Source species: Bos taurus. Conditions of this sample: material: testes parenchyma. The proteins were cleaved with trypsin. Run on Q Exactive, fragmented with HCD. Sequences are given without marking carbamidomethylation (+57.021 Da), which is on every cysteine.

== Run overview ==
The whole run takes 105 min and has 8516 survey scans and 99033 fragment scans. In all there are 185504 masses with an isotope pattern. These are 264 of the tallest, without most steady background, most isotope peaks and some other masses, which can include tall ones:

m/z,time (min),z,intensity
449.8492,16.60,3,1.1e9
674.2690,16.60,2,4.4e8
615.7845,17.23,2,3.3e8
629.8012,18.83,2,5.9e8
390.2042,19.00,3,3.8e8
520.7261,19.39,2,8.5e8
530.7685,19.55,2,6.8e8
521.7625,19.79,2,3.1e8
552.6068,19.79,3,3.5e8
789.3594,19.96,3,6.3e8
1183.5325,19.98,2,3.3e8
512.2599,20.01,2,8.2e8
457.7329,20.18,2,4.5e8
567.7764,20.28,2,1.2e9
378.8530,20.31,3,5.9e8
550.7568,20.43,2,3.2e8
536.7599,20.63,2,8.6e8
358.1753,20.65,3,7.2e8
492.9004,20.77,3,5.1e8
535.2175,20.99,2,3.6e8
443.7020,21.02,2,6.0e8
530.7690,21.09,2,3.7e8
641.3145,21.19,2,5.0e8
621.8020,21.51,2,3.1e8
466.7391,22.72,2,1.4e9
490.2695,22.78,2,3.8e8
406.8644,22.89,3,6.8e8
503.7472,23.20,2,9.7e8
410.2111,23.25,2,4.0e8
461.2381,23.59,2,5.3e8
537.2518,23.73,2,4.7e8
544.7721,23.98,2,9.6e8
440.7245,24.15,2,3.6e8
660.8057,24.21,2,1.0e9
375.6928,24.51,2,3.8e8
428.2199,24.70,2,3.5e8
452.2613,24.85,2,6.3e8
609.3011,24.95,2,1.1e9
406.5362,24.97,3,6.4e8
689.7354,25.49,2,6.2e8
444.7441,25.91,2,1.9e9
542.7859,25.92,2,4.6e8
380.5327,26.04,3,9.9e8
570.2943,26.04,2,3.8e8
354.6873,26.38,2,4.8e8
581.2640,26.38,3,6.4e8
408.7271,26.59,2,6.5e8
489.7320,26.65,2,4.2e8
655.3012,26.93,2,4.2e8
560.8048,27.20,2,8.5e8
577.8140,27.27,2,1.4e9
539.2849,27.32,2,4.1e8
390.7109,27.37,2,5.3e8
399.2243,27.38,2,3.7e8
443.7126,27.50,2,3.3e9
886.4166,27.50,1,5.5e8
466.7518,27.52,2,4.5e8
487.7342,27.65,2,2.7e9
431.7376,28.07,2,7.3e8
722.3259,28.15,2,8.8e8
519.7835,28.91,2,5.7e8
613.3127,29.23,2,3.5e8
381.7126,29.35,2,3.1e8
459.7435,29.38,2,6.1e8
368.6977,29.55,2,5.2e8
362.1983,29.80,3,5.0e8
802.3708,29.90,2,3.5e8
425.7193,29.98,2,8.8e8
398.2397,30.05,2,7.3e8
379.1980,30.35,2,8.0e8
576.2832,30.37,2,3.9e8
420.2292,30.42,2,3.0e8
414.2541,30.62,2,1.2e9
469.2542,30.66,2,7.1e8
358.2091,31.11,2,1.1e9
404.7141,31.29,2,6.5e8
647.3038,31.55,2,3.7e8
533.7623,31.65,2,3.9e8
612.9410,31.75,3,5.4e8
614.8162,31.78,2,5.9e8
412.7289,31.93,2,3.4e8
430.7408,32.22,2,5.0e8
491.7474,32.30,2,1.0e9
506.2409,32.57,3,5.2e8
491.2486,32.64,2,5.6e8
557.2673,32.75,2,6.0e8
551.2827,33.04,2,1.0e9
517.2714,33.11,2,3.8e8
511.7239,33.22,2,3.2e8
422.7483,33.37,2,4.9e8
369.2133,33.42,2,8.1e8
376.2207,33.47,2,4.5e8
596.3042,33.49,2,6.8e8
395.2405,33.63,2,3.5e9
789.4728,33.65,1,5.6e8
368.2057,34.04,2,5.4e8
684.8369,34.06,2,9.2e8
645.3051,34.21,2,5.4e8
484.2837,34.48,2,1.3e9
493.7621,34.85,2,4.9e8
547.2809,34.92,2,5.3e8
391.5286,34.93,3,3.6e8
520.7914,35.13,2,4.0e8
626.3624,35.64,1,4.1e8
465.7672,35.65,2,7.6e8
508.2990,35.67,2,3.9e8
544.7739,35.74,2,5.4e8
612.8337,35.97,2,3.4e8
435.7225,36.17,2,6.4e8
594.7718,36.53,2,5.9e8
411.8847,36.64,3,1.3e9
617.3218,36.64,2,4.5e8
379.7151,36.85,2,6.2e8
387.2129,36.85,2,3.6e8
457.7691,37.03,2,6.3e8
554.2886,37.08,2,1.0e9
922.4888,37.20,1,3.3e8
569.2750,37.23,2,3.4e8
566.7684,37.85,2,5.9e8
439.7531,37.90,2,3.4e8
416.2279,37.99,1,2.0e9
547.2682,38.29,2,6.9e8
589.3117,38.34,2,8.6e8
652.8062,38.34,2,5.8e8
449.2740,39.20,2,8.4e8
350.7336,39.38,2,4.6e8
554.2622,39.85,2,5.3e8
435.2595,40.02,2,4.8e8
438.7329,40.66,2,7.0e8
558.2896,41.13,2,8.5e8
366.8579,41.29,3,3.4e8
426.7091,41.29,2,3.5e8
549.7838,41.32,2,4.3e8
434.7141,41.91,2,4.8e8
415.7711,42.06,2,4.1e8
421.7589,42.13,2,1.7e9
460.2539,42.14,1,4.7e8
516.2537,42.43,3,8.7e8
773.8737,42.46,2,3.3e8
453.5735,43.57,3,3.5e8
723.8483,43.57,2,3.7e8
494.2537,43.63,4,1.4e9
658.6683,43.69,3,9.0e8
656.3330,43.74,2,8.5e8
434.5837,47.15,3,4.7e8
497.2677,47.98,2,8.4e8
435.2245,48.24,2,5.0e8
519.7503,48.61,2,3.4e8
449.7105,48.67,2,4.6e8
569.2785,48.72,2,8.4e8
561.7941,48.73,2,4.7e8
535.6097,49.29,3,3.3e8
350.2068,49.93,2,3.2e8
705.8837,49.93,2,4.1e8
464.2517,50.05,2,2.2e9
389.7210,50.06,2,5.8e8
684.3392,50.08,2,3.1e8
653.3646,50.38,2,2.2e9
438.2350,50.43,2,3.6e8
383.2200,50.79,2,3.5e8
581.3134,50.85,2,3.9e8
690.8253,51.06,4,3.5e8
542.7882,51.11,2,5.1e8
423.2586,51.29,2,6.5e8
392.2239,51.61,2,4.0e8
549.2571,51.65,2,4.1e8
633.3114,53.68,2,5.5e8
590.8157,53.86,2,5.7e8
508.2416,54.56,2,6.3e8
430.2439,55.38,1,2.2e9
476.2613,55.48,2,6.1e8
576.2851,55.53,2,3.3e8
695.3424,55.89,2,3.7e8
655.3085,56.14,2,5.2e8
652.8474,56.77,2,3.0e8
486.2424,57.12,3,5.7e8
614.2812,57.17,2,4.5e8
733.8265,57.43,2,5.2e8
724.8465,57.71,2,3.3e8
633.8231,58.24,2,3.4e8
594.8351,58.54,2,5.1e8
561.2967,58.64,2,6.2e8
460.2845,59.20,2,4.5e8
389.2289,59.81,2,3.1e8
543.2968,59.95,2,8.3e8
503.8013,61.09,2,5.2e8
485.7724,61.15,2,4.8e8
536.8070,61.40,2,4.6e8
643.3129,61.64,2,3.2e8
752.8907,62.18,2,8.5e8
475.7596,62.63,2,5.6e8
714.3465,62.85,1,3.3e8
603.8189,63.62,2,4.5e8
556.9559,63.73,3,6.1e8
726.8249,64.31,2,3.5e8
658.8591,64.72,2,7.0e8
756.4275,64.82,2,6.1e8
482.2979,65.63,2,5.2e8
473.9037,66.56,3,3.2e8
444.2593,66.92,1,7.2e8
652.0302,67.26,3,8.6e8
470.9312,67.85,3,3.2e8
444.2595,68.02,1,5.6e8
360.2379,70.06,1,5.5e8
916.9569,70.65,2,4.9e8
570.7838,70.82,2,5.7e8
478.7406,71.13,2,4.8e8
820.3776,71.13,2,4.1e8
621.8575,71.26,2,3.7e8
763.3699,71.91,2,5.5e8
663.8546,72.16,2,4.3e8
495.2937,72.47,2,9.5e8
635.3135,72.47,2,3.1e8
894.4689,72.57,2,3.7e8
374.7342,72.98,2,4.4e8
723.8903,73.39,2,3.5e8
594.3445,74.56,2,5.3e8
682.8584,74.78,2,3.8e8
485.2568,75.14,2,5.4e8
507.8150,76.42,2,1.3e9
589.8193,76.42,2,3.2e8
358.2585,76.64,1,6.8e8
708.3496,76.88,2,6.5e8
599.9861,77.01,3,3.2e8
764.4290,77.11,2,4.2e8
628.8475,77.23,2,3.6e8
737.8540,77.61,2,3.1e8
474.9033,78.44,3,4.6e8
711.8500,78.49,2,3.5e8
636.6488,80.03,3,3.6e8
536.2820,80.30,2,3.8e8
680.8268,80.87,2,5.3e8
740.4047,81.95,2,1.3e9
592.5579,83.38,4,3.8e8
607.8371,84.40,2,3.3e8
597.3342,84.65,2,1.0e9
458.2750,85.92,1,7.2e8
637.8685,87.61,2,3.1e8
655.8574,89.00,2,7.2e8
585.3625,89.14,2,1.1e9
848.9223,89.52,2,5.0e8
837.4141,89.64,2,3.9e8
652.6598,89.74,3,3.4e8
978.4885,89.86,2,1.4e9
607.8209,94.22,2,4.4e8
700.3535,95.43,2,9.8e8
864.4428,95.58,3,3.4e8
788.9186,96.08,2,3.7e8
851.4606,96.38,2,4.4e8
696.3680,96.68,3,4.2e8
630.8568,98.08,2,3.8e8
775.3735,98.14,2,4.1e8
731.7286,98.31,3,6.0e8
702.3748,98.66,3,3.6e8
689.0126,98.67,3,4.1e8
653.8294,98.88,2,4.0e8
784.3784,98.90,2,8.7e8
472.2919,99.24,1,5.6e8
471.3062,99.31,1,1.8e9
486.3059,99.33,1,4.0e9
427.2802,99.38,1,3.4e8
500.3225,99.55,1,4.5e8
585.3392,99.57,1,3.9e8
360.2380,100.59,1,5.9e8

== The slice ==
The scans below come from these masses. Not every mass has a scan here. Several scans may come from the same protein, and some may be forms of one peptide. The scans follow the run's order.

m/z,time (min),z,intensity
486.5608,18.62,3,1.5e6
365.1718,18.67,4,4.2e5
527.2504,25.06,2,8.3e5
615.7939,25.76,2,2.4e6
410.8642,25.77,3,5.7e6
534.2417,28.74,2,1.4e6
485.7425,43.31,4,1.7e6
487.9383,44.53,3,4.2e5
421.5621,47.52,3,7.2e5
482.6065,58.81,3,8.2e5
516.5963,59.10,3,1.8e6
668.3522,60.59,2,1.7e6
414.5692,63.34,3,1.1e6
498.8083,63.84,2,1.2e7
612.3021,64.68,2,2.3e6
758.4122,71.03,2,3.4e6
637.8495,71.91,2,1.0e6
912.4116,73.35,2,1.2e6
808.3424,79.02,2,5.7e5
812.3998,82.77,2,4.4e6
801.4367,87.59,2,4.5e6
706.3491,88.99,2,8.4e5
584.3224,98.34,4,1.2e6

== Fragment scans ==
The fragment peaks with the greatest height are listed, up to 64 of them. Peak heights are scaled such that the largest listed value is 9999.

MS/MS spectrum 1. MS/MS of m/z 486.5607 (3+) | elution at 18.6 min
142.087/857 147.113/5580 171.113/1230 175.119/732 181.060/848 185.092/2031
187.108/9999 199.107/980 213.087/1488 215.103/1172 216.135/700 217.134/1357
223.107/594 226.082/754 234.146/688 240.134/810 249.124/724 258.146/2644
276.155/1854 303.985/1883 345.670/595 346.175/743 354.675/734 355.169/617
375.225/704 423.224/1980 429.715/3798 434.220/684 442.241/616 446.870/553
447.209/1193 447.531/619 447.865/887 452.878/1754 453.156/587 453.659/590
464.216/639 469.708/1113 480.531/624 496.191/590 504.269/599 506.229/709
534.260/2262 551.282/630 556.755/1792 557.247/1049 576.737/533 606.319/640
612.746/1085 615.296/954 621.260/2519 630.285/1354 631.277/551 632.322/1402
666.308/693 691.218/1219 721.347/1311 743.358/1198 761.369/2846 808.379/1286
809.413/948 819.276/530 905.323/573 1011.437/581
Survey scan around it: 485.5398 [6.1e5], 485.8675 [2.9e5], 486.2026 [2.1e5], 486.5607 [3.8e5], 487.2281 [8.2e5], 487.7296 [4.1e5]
Shortlist:
- TPFTSTDEHAHSK [almost certain, 99%]
Protein: Centrosomal protein of 170 kDa (CEP170, A0A3Q1MBV9)
Fragment matches: 147.113 -> y1; 534.260 -> b5; 556.755 -> y10^2; 452.878 -> y12^3; 630.285 -> y11^2; 171.113 -> a2; 199.107 -> b2; 346.175 -> b3; 354.675 -> y6^2; 506.229 -> y9^2; 216.135 -> y2-18; 234.146 -> y2; 442.241 -> y4; 345.670 -> y6-18^2; 1011.437 -> y9

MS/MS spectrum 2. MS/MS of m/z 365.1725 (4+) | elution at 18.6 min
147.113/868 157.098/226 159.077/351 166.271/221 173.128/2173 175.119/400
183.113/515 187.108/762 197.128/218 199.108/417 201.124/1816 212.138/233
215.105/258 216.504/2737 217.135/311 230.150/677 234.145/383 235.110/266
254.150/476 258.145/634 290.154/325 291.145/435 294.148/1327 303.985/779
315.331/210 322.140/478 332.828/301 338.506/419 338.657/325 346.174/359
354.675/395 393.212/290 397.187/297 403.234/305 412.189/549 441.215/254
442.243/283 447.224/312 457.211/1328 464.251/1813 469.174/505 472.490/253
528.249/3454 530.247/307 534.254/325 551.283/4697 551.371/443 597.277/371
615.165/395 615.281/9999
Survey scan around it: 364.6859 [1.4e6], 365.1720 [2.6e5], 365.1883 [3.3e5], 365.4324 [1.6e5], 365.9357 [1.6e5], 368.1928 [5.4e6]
Same neutral mass as scan 1, at another charge and at about the same time. Recurring here: scan 1's b2, b3, b5, y1, y2, y4 and y6^2.
Shortlist:
- TPFTSTDEHAHSK [highly likely, 90%]
Protein: Centrosomal protein of 170 kDa (CEP170, A0A3Q1MBV9)
Fragment matches: 147.113 -> y1; 412.189 -> y7^2; 199.108 -> b2; 354.675 -> y6^2; 234.145 -> y2; 346.174 -> b3; 290.154 -> y5^2; 534.254 -> b5; 447.224 -> b4; 442.243 -> y4

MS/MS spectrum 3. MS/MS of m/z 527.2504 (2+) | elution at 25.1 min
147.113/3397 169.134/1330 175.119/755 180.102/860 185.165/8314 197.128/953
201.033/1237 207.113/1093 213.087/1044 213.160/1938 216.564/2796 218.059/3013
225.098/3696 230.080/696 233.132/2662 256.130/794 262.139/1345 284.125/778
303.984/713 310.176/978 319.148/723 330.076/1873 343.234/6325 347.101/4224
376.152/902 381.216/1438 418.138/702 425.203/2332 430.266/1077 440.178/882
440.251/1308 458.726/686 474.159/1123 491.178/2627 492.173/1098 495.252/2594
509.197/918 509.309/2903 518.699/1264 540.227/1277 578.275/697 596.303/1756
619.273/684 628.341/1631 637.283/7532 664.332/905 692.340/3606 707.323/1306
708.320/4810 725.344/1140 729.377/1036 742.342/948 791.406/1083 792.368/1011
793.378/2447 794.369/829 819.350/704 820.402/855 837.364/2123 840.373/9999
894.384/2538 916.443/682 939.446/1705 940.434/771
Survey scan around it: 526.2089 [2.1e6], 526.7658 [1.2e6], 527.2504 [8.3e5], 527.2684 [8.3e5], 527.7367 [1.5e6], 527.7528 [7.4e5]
Shortlist:
- M(+15.99)LEEM(+15.99)QIK [less likely, 30%]
Protein: a variant or close relative of Kynurenine aminotransferase 3 (A0AAF6YGX9), if the peptide is right
Fragment matches: 147.113 -> y1; 233.132 -> a2; 495.252 -> parent-64^2; 793.378 -> y6; 729.377 -> y6-64; 197.128 -> b2-64; 664.332 -> y5
Probable second peptide in the scan: LVDETGQYK, charge 2, m/z 526.77; its peaks: 213.160 -> b2; 310.176 -> y2; 596.303 -> y5; 725.344 -> y6; 840.373 -> y7; 939.446 -> y8

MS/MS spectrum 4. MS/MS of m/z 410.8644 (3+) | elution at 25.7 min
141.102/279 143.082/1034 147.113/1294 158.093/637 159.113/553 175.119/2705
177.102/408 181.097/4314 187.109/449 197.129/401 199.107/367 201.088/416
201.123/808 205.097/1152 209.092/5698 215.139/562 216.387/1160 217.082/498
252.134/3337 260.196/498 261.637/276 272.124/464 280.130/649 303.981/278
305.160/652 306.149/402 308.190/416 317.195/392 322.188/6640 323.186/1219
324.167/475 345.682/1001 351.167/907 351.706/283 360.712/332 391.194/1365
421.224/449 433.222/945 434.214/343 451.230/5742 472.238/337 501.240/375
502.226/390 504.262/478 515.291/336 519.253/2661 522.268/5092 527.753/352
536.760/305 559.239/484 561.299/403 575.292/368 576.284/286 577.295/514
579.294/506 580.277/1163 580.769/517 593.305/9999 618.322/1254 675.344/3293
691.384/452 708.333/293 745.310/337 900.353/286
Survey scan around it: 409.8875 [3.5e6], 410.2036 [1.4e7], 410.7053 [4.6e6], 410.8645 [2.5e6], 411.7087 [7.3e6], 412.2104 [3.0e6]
Shortlist:
- ASEDHCSALLK [highly likely, 90%]
Protein: a variant or close relative of Kynurenine aminotransferase 3 (A0AAF6YGX9)
Fragment matches: 147.113 -> y1; 580.277 -> y10^2; 260.196 -> y2; 691.384 -> y6; 527.753 -> y9-18^2; 472.238 -> y8^2; 536.760 -> y9^2

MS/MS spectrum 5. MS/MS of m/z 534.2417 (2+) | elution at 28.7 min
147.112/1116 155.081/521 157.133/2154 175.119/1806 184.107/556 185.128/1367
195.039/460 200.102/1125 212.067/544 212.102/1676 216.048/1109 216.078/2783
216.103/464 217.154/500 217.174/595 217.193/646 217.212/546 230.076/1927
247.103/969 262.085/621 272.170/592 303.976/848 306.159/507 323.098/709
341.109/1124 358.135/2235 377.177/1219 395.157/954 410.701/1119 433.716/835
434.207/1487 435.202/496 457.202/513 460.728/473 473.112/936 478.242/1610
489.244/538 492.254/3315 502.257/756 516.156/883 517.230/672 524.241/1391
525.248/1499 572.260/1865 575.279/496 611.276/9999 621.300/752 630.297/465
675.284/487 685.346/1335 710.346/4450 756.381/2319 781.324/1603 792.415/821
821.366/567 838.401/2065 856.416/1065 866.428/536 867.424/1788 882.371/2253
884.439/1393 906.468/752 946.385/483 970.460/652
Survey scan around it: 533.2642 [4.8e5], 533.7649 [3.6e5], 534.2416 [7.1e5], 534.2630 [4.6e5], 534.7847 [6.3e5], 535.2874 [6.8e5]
Shortlist:
- DNQVSFSDR [almost certain, 99%]
Protein: Inositol polyphosphate 5-phosphatase K (INPP5K, A0AAF6DM76)
Fragment matches: 611.276 -> y5; 710.346 -> y6; 358.135 -> b3; 838.401 -> y7; 230.076 -> b2; 175.119 -> y1; 524.241 -> y4; 377.177 -> y3; 341.109 -> b3-17; 410.701 -> y7-18^2; 212.067 -> b2-18; 457.202 -> b4
Probable second peptide in the scan: LAQALHEMR, charge 2, m/z 534.78; its peaks: 185.128 -> b2; 306.159 -> y2; 435.202 -> y3; 572.260 -> y4; 685.346 -> y5; 756.381 -> y6; 884.439 -> y7

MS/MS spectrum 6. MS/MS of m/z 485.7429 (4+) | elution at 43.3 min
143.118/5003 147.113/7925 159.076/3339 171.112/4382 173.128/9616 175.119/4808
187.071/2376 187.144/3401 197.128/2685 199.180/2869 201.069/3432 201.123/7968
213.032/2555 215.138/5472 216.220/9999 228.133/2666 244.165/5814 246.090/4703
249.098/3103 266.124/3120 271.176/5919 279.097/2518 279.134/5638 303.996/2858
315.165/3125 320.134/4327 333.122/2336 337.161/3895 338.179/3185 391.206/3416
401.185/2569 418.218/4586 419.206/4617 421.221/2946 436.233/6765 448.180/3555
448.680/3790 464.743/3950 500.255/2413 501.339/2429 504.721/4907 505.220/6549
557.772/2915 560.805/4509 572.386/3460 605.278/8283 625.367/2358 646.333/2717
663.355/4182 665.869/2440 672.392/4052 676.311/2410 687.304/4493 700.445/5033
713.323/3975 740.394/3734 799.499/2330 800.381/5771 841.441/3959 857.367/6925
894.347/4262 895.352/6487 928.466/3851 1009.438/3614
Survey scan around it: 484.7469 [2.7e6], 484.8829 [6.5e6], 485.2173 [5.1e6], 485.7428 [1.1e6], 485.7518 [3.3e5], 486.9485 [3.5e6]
Shortlist:
- QHAVINYDASTDEHLVK [almost certain, 99%]
Protein: Centrosomal protein of 170 kDa (CEP170, A0A3Q1MBV9)
Fragment matches: 147.113 -> y1; 436.233 -> b4; 419.206 -> b4-17; 418.218 -> b4-18; 320.134 -> b3-17; 663.355 -> b6; 841.441 -> y7; 464.743 -> y8^2; 337.161 -> b3; 928.466 -> y8; 740.394 -> y6; 266.124 -> b2; 249.098 -> b2-17; 421.221 -> y7^2; 557.772 -> y10^2; 646.333 -> b6-17; 500.255 -> y9^2; 625.367 -> y5

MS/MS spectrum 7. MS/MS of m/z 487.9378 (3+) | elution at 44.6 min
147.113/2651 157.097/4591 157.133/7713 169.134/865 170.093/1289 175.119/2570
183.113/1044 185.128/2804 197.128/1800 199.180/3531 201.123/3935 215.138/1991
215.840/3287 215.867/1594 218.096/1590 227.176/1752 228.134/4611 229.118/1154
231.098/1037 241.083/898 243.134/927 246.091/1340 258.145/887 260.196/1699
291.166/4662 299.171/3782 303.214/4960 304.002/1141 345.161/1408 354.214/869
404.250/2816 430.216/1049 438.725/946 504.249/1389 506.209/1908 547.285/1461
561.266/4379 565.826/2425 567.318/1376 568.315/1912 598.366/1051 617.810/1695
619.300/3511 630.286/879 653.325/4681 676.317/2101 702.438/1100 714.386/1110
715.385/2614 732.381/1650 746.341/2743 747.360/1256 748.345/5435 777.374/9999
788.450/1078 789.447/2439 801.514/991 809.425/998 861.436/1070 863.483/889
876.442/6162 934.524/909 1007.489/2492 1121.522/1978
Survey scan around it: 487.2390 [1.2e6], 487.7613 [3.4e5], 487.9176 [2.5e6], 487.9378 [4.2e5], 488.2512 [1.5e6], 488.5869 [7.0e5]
Shortlist:
- ALM(+15.99)PVAQHLNPVR [highly likely, 90%]
Protein: 2-hydroxyacyl-CoA lyase 2 (ILVBL, A6QQT9)
Fragment matches: 157.133 -> a2; 185.128 -> b2; 175.119 -> y1; 565.826 -> y10^2; 598.366 -> y5; 934.524 -> y8; 863.483 -> y7; 354.214 -> y3-17
Probable second peptide in the scan: GVAINMVTEEDKR, charge 3, m/z 487.92; its peaks: 157.097 -> b2; 228.134 -> b3; 303.214 -> y2; 547.285 -> y4; 777.374 -> y6; 876.442 -> y7; 1121.522 -> y9

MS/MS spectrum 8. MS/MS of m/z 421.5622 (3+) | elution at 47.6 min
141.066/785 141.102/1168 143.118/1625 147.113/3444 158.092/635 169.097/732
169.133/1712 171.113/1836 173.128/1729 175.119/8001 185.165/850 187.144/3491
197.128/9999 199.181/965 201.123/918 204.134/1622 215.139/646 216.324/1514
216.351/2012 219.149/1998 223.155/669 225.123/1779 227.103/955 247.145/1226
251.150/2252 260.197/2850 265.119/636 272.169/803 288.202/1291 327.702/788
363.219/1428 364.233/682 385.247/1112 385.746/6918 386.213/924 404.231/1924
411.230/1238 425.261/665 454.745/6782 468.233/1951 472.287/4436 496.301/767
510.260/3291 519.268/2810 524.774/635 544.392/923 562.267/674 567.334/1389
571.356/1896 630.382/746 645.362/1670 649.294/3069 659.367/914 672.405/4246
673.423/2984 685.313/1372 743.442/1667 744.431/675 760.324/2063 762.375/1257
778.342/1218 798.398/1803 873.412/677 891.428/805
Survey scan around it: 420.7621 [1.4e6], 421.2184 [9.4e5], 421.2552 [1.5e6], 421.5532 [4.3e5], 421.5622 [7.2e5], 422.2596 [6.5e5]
Shortlist:
- TLLHLGSSYSGK [almost certain, 99%]
Protein: Centrosomal protein of 170 kDa (CEP170, A0A3Q1MBV9)
Fragment matches: 197.128 -> b2-18; 187.144 -> a2; 147.113 -> y1; 468.233 -> y9^2; 798.398 -> y8; 204.134 -> y2; 685.313 -> y7; 364.233 -> LLH internal; 215.139 -> b2; 524.774 -> y10^2
Probable second peptide in the scan: VATVSLPR, charge 2, m/z 421.76; its peaks: 171.113 -> b2; 175.119 -> y1; 472.287 -> y4; 571.356 -> y5; 672.405 -> y6; 743.442 -> y7

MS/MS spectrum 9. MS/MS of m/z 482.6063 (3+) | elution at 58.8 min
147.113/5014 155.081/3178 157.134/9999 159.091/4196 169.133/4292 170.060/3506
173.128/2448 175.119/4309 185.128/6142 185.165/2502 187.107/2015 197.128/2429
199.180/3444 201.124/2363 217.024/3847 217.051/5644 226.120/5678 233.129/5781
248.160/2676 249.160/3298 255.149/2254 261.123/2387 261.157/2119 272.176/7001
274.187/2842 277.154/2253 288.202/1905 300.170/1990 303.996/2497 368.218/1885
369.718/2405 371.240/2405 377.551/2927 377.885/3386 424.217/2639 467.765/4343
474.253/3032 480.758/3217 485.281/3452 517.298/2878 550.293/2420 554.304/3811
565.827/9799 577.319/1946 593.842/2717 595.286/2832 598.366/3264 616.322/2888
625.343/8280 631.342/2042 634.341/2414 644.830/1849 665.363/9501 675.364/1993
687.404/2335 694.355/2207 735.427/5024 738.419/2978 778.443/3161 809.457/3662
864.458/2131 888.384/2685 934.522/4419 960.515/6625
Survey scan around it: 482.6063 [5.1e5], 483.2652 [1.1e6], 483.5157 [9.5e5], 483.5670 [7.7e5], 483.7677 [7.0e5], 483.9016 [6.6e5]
Compared with scan 7, the neutral mass is about 15.99 Da lighter. Recurring here: that scan's b2, y1, y5, y8 and y10^2.
Shortlist:
- ALMPVAQHLNPVR [almost certain, 99%]
Protein: 2-hydroxyacyl-CoA lyase 2 (ILVBL, A6QQT9)
Fragment matches: 157.134 -> a2; 565.827 -> y10^2; 185.128 -> b2; 735.427 -> y6; 934.522 -> y8; 467.765 -> y8^2; 175.119 -> y1; 485.281 -> y4; 377.885 -> y10^3 iso1; 598.366 -> y5; 377.551 -> y10^3; 517.298 -> y9^2; 274.187 -> y2; 371.240 -> y3; 694.355 -> b7-17; 631.342 -> y11^2; 368.218 -> y6^2

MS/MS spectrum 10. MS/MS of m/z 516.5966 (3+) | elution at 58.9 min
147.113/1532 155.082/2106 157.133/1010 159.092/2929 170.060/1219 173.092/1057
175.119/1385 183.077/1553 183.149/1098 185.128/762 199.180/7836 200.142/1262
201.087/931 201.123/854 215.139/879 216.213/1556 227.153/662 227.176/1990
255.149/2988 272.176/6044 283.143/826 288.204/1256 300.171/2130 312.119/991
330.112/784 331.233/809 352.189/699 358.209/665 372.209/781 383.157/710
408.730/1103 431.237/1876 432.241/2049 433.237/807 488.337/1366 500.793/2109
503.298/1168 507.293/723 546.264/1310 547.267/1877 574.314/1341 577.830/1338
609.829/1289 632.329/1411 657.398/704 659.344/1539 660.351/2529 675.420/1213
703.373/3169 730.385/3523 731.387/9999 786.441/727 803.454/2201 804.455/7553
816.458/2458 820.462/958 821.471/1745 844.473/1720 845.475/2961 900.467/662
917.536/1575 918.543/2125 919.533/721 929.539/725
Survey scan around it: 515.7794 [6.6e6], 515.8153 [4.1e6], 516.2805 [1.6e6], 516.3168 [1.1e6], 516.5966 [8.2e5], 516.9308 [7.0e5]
Shortlist:
- EAEAM(+15.99)ALLAEAERK [almost certain, 99%]
Protein: Alpha-soluble NSF attachment protein (NAPA, P81125)
Fragment matches: 703.373 -> y6; 816.458 -> y7; 500.793 -> y9^2; 183.077 -> b2-18; 147.113 -> y1; 632.329 -> y5; 574.314 -> y10^2; 577.830 -> y11-64^2; 609.829 -> y11^2; 503.298 -> y4; 408.730 -> y7^2; 173.092 -> a2; 312.119 -> b3-18; 201.087 -> b2; 929.539 -> y8; 383.157 -> b4-18; 352.189 -> y6^2
Probable second peptide in the scan: WLAIDANAR, charge 2, m/z 515.28; its peaks: 175.119 -> y1; 300.171 -> b2; 431.237 -> y4; 546.264 -> y5; 659.344 -> y6; 730.385 -> y7

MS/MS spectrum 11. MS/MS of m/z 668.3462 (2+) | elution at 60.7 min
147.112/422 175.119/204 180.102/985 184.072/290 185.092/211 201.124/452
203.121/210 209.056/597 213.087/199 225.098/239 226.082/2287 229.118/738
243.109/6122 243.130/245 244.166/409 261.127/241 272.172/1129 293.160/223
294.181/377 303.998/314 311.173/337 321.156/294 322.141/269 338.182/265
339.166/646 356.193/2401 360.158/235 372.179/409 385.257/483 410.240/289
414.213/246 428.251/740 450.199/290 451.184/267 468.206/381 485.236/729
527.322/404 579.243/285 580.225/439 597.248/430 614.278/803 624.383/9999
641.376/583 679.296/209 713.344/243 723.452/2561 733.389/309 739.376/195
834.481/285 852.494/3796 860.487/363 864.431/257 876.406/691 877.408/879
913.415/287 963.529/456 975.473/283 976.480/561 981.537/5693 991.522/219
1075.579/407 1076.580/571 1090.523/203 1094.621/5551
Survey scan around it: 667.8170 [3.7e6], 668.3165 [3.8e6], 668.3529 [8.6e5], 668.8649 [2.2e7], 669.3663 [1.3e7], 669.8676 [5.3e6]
Shortlist: no peptide assigned

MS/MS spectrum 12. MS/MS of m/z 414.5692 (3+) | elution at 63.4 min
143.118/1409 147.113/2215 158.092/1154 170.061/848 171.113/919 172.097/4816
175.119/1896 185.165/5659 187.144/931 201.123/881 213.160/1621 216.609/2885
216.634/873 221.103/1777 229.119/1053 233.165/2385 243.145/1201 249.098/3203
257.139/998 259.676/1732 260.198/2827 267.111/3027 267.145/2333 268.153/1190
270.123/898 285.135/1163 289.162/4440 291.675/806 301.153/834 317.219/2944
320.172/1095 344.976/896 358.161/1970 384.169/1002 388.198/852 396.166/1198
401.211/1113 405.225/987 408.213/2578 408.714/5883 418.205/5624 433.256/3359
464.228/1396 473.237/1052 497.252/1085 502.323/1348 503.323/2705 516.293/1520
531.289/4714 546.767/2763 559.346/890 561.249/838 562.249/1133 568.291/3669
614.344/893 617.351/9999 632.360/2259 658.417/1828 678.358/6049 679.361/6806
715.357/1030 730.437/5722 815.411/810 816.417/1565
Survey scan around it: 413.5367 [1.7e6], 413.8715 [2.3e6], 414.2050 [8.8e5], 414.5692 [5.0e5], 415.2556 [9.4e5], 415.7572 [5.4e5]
Shortlist:
- M(+15.99)VHLLESVGLK [highly likely, 90%]
Protein: Kynurenine aminotransferase 3 (A0AAF6YGX9)
Fragment matches: 433.256 -> b4-64; 317.219 -> y3; 260.198 -> y2; 503.323 -> y5; 632.360 -> y6; 147.113 -> y1; 320.172 -> b3-64; 497.252 -> b4; 384.169 -> b3; 614.344 -> y6-18

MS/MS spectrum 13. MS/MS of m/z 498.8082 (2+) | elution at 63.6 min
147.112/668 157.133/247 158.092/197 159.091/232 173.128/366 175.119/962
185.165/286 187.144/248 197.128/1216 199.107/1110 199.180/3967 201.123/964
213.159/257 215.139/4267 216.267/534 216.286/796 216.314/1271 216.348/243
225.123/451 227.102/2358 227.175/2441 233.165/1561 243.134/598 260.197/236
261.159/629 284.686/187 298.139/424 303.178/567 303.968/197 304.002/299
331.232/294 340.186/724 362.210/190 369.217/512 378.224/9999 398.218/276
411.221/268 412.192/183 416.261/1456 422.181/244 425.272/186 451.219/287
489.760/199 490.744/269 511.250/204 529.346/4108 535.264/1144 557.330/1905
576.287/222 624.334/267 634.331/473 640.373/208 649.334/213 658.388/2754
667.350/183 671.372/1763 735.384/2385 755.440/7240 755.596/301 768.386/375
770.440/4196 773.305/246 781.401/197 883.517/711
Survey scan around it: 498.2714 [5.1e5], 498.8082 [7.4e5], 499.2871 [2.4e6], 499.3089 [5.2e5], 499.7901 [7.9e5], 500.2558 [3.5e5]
Shortlist:
- LLVNPEALK [almost certain, 99%]
Protein: Kynurenine aminotransferase 3 (A0AAF6YGX9)
Fragment matches: 770.440 -> y7; 199.180 -> a2; 227.175 -> b2; 557.330 -> y5; 671.372 -> y6; 883.517 -> y8; 147.112 -> y1; 298.139 -> PEA internal; 331.232 -> y3; 411.221 -> PEAL internal; 260.197 -> y2
Probable second peptide in the scan: ELPELLQR, charge 2, m/z 499.29; its peaks: 175.119 -> y1; 243.134 -> b2; 303.178 -> y2; 340.186 -> b3; 416.261 -> y3; 529.346 -> y4; 658.388 -> y5; 755.440 -> y6

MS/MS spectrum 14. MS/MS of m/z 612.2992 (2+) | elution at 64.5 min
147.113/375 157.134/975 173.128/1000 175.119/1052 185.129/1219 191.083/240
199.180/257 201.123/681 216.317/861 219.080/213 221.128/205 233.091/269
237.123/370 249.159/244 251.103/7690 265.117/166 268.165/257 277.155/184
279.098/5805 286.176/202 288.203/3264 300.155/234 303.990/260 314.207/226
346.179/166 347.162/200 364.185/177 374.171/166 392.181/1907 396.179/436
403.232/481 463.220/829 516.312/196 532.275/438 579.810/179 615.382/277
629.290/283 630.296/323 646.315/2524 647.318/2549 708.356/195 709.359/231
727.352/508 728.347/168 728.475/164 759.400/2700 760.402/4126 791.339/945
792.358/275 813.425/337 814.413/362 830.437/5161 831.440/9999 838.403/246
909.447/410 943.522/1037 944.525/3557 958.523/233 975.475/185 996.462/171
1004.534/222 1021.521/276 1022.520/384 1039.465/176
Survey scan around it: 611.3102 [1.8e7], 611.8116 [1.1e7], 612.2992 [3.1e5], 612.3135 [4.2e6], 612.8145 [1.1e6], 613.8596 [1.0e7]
Shortlist:
- IATFPGM(+15.99)WER [highly likely, 90%]
Protein: Kynurenine aminotransferase 3 (A0AAF6YGX9)
Fragment matches: 185.129 -> b2; 175.119 -> y1; 157.134 -> a2; 727.352 -> y6-64; 396.179 -> y6^2; 630.296 -> y5-64; 268.165 -> b3-18; 286.176 -> b3; 1039.465 -> y8
Probable second peptide in the scan: DYLALNEDLR, charge 2, m/z 611.31; its peaks: 279.098 -> b2; 288.203 -> y2; 392.181 -> b3; 403.232 -> y3; 463.220 -> b4; 532.275 -> y4; 646.315 -> y5; 759.400 -> y6; 830.437 -> y7; 943.522 -> y8

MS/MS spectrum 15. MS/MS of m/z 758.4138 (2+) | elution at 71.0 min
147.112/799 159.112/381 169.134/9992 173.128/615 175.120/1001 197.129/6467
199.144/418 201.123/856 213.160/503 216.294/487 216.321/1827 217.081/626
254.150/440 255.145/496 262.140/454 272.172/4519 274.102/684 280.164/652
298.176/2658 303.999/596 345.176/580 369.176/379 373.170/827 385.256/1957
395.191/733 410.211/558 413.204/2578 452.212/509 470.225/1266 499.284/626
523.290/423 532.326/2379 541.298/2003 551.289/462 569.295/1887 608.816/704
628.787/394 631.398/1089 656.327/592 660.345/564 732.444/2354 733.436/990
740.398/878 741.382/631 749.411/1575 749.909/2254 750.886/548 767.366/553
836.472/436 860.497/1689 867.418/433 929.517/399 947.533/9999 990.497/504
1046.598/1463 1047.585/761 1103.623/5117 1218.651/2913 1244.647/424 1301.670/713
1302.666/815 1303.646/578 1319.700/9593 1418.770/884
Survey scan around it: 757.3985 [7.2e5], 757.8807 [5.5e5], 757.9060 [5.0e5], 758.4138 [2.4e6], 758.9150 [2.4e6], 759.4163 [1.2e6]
Shortlist:
- PVTDGVSQTVFLPR [almost certain, 99%]
Protein: Major histocompatibility complex, class II, DR alpha (BOLA-DRA, F6QPB9)
Fragment matches: 947.533 -> y8; 169.134 -> a2; 1319.700 -> y12; 197.129 -> b2; 1103.623 -> y10; 272.172 -> y2; 1218.651 -> y11; 298.176 -> b3; 413.204 -> b4; 532.326 -> y4; 732.444 -> y6; 749.909 -> parent-17^2; 541.298 -> a6; 385.256 -> y3; 569.295 -> b6; 860.497 -> y7; 749.411 -> parent-18^2; 1046.598 -> y9; 470.225 -> b5; 631.398 -> y5; 175.120 -> y1; 1418.770 -> y13; 201.123 -> VT internal; 373.170 -> VTDG internal; 1302.666 -> y12-17; 395.191 -> b4-18; 274.102 -> TDG internal; 280.164 -> b3-18; 217.081 -> TD internal; 173.128 -> VT-28 internal; 656.327 -> b7; 767.366 -> b8-17; 452.212 -> b5-18; 255.145 -> y2-17; 551.289 -> b6-18; 867.418 -> b9-18; 1244.647 -> b12; 929.517 -> y8-18

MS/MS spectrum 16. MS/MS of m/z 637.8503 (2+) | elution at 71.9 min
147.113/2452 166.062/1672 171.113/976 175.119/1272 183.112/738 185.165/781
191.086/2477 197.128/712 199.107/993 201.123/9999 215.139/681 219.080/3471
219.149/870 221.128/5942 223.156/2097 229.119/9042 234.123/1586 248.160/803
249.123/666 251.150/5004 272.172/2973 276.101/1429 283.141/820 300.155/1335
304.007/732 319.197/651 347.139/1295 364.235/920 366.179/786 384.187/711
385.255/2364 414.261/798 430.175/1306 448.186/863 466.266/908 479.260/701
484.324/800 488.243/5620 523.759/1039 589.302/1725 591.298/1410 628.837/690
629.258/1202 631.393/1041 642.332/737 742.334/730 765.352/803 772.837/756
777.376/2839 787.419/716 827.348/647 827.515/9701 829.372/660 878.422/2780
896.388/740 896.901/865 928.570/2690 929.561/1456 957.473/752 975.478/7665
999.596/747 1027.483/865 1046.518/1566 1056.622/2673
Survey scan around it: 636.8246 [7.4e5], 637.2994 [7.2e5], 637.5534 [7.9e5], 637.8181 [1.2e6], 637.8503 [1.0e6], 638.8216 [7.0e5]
Shortlist:
- M(+15.99)AGATPVFVPLR [almost certain, 99%]
Protein: Kynurenine aminotransferase 3 (A0AAF6YGX9)
Fragment matches: 827.515 -> y7; 219.080 -> b2; 928.570 -> y8; 1056.622 -> y10; 191.086 -> a2; 385.255 -> y3; 276.101 -> b3; 430.175 -> b5-18; 347.139 -> b4; 175.119 -> y1; 631.393 -> y5; 448.186 -> b5; 283.141 -> b4-64; 484.324 -> y4; 414.261 -> y7^2; 999.596 -> y9; 384.187 -> b5-64
Probable second peptide in the scan: DLAPTWEDLSK, charge 2, m/z 637.82; its peaks: 147.113 -> y1; 229.119 -> b2; 300.155 -> b3; 591.298 -> y5; 777.376 -> y6; 878.422 -> y7; 975.478 -> y8; 1046.518 -> y9

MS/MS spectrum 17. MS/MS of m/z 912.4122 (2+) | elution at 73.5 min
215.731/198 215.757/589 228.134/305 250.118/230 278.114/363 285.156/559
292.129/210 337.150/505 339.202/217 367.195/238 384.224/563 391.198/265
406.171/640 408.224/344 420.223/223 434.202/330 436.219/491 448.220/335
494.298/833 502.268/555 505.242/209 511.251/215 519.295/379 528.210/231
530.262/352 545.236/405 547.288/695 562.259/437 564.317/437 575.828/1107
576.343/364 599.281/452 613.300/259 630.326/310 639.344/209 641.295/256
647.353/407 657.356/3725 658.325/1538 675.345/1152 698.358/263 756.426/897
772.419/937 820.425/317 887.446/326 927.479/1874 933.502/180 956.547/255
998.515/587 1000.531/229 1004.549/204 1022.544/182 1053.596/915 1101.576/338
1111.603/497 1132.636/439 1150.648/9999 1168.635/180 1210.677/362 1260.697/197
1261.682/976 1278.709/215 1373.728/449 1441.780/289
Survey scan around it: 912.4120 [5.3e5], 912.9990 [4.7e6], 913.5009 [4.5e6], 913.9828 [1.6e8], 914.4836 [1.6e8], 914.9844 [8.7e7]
Shortlist:
- CSSSDWTLDPQELASK [highly likely, 90%]
Protein: Kynurenine aminotransferase 3 (A0AAF6YGX9)
Fragment matches: 657.356 -> y6-18; 772.419 -> y7; 1101.576 -> y10; 887.446 -> y8; 1000.531 -> y9

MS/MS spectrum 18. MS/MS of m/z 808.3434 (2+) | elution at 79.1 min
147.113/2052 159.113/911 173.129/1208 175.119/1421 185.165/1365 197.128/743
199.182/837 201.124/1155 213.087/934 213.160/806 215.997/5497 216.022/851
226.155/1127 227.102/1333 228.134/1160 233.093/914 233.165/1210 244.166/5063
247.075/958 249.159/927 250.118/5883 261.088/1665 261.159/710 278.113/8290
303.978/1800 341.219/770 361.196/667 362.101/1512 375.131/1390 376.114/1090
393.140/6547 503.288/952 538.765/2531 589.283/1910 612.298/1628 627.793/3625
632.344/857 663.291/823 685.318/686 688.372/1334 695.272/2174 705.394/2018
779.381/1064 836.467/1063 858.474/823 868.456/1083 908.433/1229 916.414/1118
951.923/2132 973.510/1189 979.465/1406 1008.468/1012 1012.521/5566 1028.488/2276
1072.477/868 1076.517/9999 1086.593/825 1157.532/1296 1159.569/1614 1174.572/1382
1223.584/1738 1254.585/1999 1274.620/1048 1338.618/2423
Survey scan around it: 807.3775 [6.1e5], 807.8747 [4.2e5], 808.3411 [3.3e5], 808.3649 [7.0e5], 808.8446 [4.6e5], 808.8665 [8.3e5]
Shortlist:
- MDDPECYFNSLPK [almost certain, 99%]
Protein: Kynurenine aminotransferase 3 (A0AAF6YGX9)
Fragment matches: 244.166 -> y2; 627.793 -> y10^2; 1028.488 -> y8; 147.113 -> y1; 705.394 -> y6; 1254.585 -> y10; 362.101 -> b3; 688.372 -> y6-17; 1157.532 -> y9; 226.155 -> y2-18; 868.456 -> y7; 247.075 -> b2
Probable second peptide in the scan: NYDFPAEM(+15.99)TGLWR, charge 2, m/z 808.37; its peaks: 175.119 -> y1; 278.113 -> b2; 361.196 -> y2; 393.140 -> b3; 908.433 -> y7; 979.465 -> y8; 1076.517 -> y9; 1223.584 -> y10; 1338.618 -> y11

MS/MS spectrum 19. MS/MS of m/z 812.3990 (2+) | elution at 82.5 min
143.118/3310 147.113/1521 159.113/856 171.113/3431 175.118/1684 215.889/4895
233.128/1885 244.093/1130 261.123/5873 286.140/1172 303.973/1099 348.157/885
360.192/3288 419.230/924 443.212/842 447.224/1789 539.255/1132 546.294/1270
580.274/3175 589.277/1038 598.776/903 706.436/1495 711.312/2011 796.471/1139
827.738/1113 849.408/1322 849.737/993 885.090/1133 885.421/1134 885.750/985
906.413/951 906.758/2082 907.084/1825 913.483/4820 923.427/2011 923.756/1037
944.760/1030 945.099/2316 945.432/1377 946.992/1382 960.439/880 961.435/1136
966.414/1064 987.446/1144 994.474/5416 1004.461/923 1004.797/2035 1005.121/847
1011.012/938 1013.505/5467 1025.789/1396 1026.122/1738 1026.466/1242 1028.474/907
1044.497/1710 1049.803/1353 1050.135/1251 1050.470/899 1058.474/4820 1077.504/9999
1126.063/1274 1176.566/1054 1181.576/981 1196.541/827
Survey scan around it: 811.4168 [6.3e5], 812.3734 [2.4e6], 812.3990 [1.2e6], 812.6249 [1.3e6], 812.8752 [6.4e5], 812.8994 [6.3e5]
Shortlist:
- (+42.01)-ASEIHMPGPECLIK [about even, 60%]
Protein: Kynurenine aminotransferase 3 (A0AAF6YGX9), if the peptide is right
Fragment matches: 913.483 -> y8; 580.274 -> b5; 711.312 -> b6; 147.113 -> y1; 1181.576 -> y10; 443.212 -> b4
Probable second peptide in the scan: VSPYVPWIEETM(+15.99)R, charge 2, m/z 811.90; its peaks: 175.118 -> y1; 447.224 -> b4; 546.294 -> b5; 1077.504 -> y8; 1176.566 -> y9

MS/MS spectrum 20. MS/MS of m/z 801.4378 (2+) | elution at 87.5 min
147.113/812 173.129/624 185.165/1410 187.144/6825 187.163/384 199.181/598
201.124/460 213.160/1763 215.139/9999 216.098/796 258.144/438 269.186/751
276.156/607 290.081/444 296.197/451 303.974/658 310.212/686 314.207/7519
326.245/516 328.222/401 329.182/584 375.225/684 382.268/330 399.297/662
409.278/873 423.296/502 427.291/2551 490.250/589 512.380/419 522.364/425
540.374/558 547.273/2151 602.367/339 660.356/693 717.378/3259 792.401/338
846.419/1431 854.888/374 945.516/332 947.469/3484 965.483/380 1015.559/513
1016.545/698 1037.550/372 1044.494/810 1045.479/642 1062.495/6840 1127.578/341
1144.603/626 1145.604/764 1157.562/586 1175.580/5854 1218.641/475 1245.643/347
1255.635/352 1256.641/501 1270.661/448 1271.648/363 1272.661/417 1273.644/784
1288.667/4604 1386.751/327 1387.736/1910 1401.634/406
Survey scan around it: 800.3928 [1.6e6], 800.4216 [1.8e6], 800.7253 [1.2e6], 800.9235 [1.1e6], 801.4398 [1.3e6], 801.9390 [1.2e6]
Shortlist:
- TLVLLDTEGLGDVEK [almost certain, 99%]
Protein: Kynurenine aminotransferase 3 (A0AAF6YGX9)
Fragment matches: 215.139 -> b2; 314.207 -> b3; 1062.495 -> y10; 187.144 -> a2; 1175.580 -> y11; 1288.667 -> y12; 947.469 -> y9; 717.378 -> y7; 427.291 -> b4; 547.273 -> y5; 1387.736 -> y13; 213.160 -> LV internal; 846.419 -> y8; 185.165 -> LV-28 internal; 409.278 -> b4-18; 147.113 -> y1; 1044.494 -> y10-18; 660.356 -> y6; 375.225 -> y3; 399.297 -> a4; 276.156 -> y2; 490.250 -> y4; 1157.562 -> y11-18; 540.374 -> b5; 326.245 -> LVL internal; 296.197 -> b3-18; 1270.661 -> y12-18; 258.144 -> y2-18; 522.364 -> b5-18; 512.380 -> a5; 1272.661 -> y12-17 iso1; 1271.648 -> y12-17

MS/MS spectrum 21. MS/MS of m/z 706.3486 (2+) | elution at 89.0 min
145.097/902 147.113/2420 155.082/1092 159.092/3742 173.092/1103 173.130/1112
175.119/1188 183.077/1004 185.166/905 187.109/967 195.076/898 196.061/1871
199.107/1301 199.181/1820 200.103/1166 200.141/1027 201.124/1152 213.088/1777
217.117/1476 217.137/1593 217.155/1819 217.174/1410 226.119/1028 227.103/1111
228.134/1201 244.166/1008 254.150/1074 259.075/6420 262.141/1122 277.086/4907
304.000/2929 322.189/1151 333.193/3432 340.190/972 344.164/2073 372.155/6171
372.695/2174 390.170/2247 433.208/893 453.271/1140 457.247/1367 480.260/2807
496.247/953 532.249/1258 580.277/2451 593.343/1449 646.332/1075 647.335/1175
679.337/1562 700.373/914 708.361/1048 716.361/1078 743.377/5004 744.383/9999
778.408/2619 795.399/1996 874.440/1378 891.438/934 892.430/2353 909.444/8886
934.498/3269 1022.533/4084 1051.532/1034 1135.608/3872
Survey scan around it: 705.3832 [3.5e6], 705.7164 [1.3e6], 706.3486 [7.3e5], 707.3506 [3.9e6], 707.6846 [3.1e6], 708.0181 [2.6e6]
Shortlist:
- EM(+15.99)LINSDIFWK [almost certain, 99%]
Protein: 2-hydroxyacyl-CoA lyase 2 (ILVBL, A6QQT9)
Fragment matches: 909.444 -> y7; 259.075 -> b2-18; 372.155 -> b3-18; 277.086 -> b2; 1022.533 -> y8; 1135.608 -> y9; 159.092 -> imm. W; 333.193 -> y2; 480.260 -> y3; 147.113 -> y1; 892.430 -> y7-17; 390.170 -> b3; 795.399 -> y6; 213.088 -> b2-64; 593.343 -> y4; 228.134 -> IN internal; 708.361 -> y5; 200.141 -> IN-28 internal; 891.438 -> y7-18

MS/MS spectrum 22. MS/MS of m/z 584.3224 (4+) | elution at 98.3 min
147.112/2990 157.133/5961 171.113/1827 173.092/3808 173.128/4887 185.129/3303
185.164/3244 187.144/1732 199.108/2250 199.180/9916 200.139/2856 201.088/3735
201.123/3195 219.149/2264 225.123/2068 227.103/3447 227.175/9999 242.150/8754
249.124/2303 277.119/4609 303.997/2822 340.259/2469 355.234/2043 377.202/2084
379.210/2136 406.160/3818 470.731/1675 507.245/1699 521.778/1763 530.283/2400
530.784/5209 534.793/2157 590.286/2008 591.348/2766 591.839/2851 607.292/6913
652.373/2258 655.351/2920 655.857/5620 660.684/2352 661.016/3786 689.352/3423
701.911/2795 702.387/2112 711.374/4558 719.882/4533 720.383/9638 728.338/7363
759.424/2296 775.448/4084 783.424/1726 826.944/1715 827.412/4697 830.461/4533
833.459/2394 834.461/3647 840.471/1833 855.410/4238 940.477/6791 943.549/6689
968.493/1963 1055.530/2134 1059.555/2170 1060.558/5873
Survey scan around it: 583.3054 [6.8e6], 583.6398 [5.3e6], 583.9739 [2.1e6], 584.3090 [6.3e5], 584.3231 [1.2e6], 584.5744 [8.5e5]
Shortlist:
- LQLPTETLQELLDLHRASEK [highly likely, 90%]
Protein: a variant or close relative of Kynurenine aminotransferase 3 (A0AAF6YGX9)
Fragment matches: 242.150 -> b2; 655.857 -> y11^2; 711.374 -> y12-17^2; 719.882 -> y12^2; 173.092 -> y3-18^2; 661.016 -> y17^3 iso1; 147.112 -> y1; 660.684 -> y17^3; 534.793 -> y9^2; 225.123 -> b2-17; 355.234 -> b3; 840.471 -> y7; 783.424 -> b7; 826.944 -> y14^2
Probable second peptide in the scan: LSISETYDLK, charge 2, m/z 584.81; its peaks: 201.123 -> b2; 530.283 -> b5; 855.410 -> y7; 968.493 -> y8; 1055.530 -> y9

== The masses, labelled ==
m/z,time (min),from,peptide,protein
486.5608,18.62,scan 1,TPFTSTDEHAHSK,CEP170
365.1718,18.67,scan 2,TPFTSTDEHAHSK,CEP170
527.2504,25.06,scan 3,M(+15.99)LEEM(+15.99)QIK (only a guess),"a variant or close relative of Kynurenine aminotransferase 3 (A0AAF6YGX9), if the peptide is right"
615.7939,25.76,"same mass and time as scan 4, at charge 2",ASEDHCSALLK,a variant or close relative of Kynurenine aminotransferase 3 (A0AAF6YGX9)
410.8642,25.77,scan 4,ASEDHCSALLK,a variant or close relative of Kynurenine aminotransferase 3 (A0AAF6YGX9)
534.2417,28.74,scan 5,DNQVSFSDR,INPP5K
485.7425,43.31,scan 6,QHAVINYDASTDEHLVK,CEP170
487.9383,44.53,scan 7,ALM(+15.99)PVAQHLNPVR,ILVBL
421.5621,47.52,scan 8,TLLHLGSSYSGK,CEP170
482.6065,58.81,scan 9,ALMPVAQHLNPVR,ILVBL
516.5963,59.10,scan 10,EAEAM(+15.99)ALLAEAERK,NAPA
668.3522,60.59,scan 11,unknown,-
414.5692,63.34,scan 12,M(+15.99)VHLLESVGLK,Kynurenine aminotransferase 3 (A0AAF6YGX9)
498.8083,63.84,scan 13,LLVNPEALK,Kynurenine aminotransferase 3 (A0AAF6YGX9)
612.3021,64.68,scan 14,IATFPGM(+15.99)WER,Kynurenine aminotransferase 3 (A0AAF6YGX9)
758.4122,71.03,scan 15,PVTDGVSQTVFLPR,BOLA-DRA
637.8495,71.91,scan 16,M(+15.99)AGATPVFVPLR,Kynurenine aminotransferase 3 (A0AAF6YGX9)
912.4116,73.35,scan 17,CSSSDWTLDPQELASK,Kynurenine aminotransferase 3 (A0AAF6YGX9)
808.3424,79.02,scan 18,MDDPECYFNSLPK,Kynurenine aminotransferase 3 (A0AAF6YGX9)
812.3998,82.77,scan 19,(+42.01)-ASEIHMPGPECLIK (uncertain),"Kynurenine aminotransferase 3 (A0AAF6YGX9), if the peptide is right"
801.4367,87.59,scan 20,TLVLLDTEGLGDVEK,Kynurenine aminotransferase 3 (A0AAF6YGX9)
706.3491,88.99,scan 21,EM(+15.99)LINSDIFWK,ILVBL
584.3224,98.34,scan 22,LQLPTETLQELLDLHRASEK,a variant or close relative of Kynurenine aminotransferase 3 (A0AAF6YGX9)

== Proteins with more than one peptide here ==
- Scans 1, 2, 6 and 8: 3 peptides of Centrosomal protein of 170 kDa (CEP170, A0A3Q1MBV9). These scans cover residues 42-58, 780-791 and 1118-1130 of its 1647 residues.
- Scans 4, 12, 13, 14, 16, 17, 18, 20 and 22: 9 peptides of Kynurenine aminotransferase 3 (A0AAF6YGX9) or of its close relatives. Scans 3 and 19 may belong here too.
- Scans 7, 9 and 21: 2 peptides of 2-hydroxyacyl-CoA lyase 2 (ILVBL, A6QQT9). These scans cover residues 379-389 and 437-449 of its 632 residues.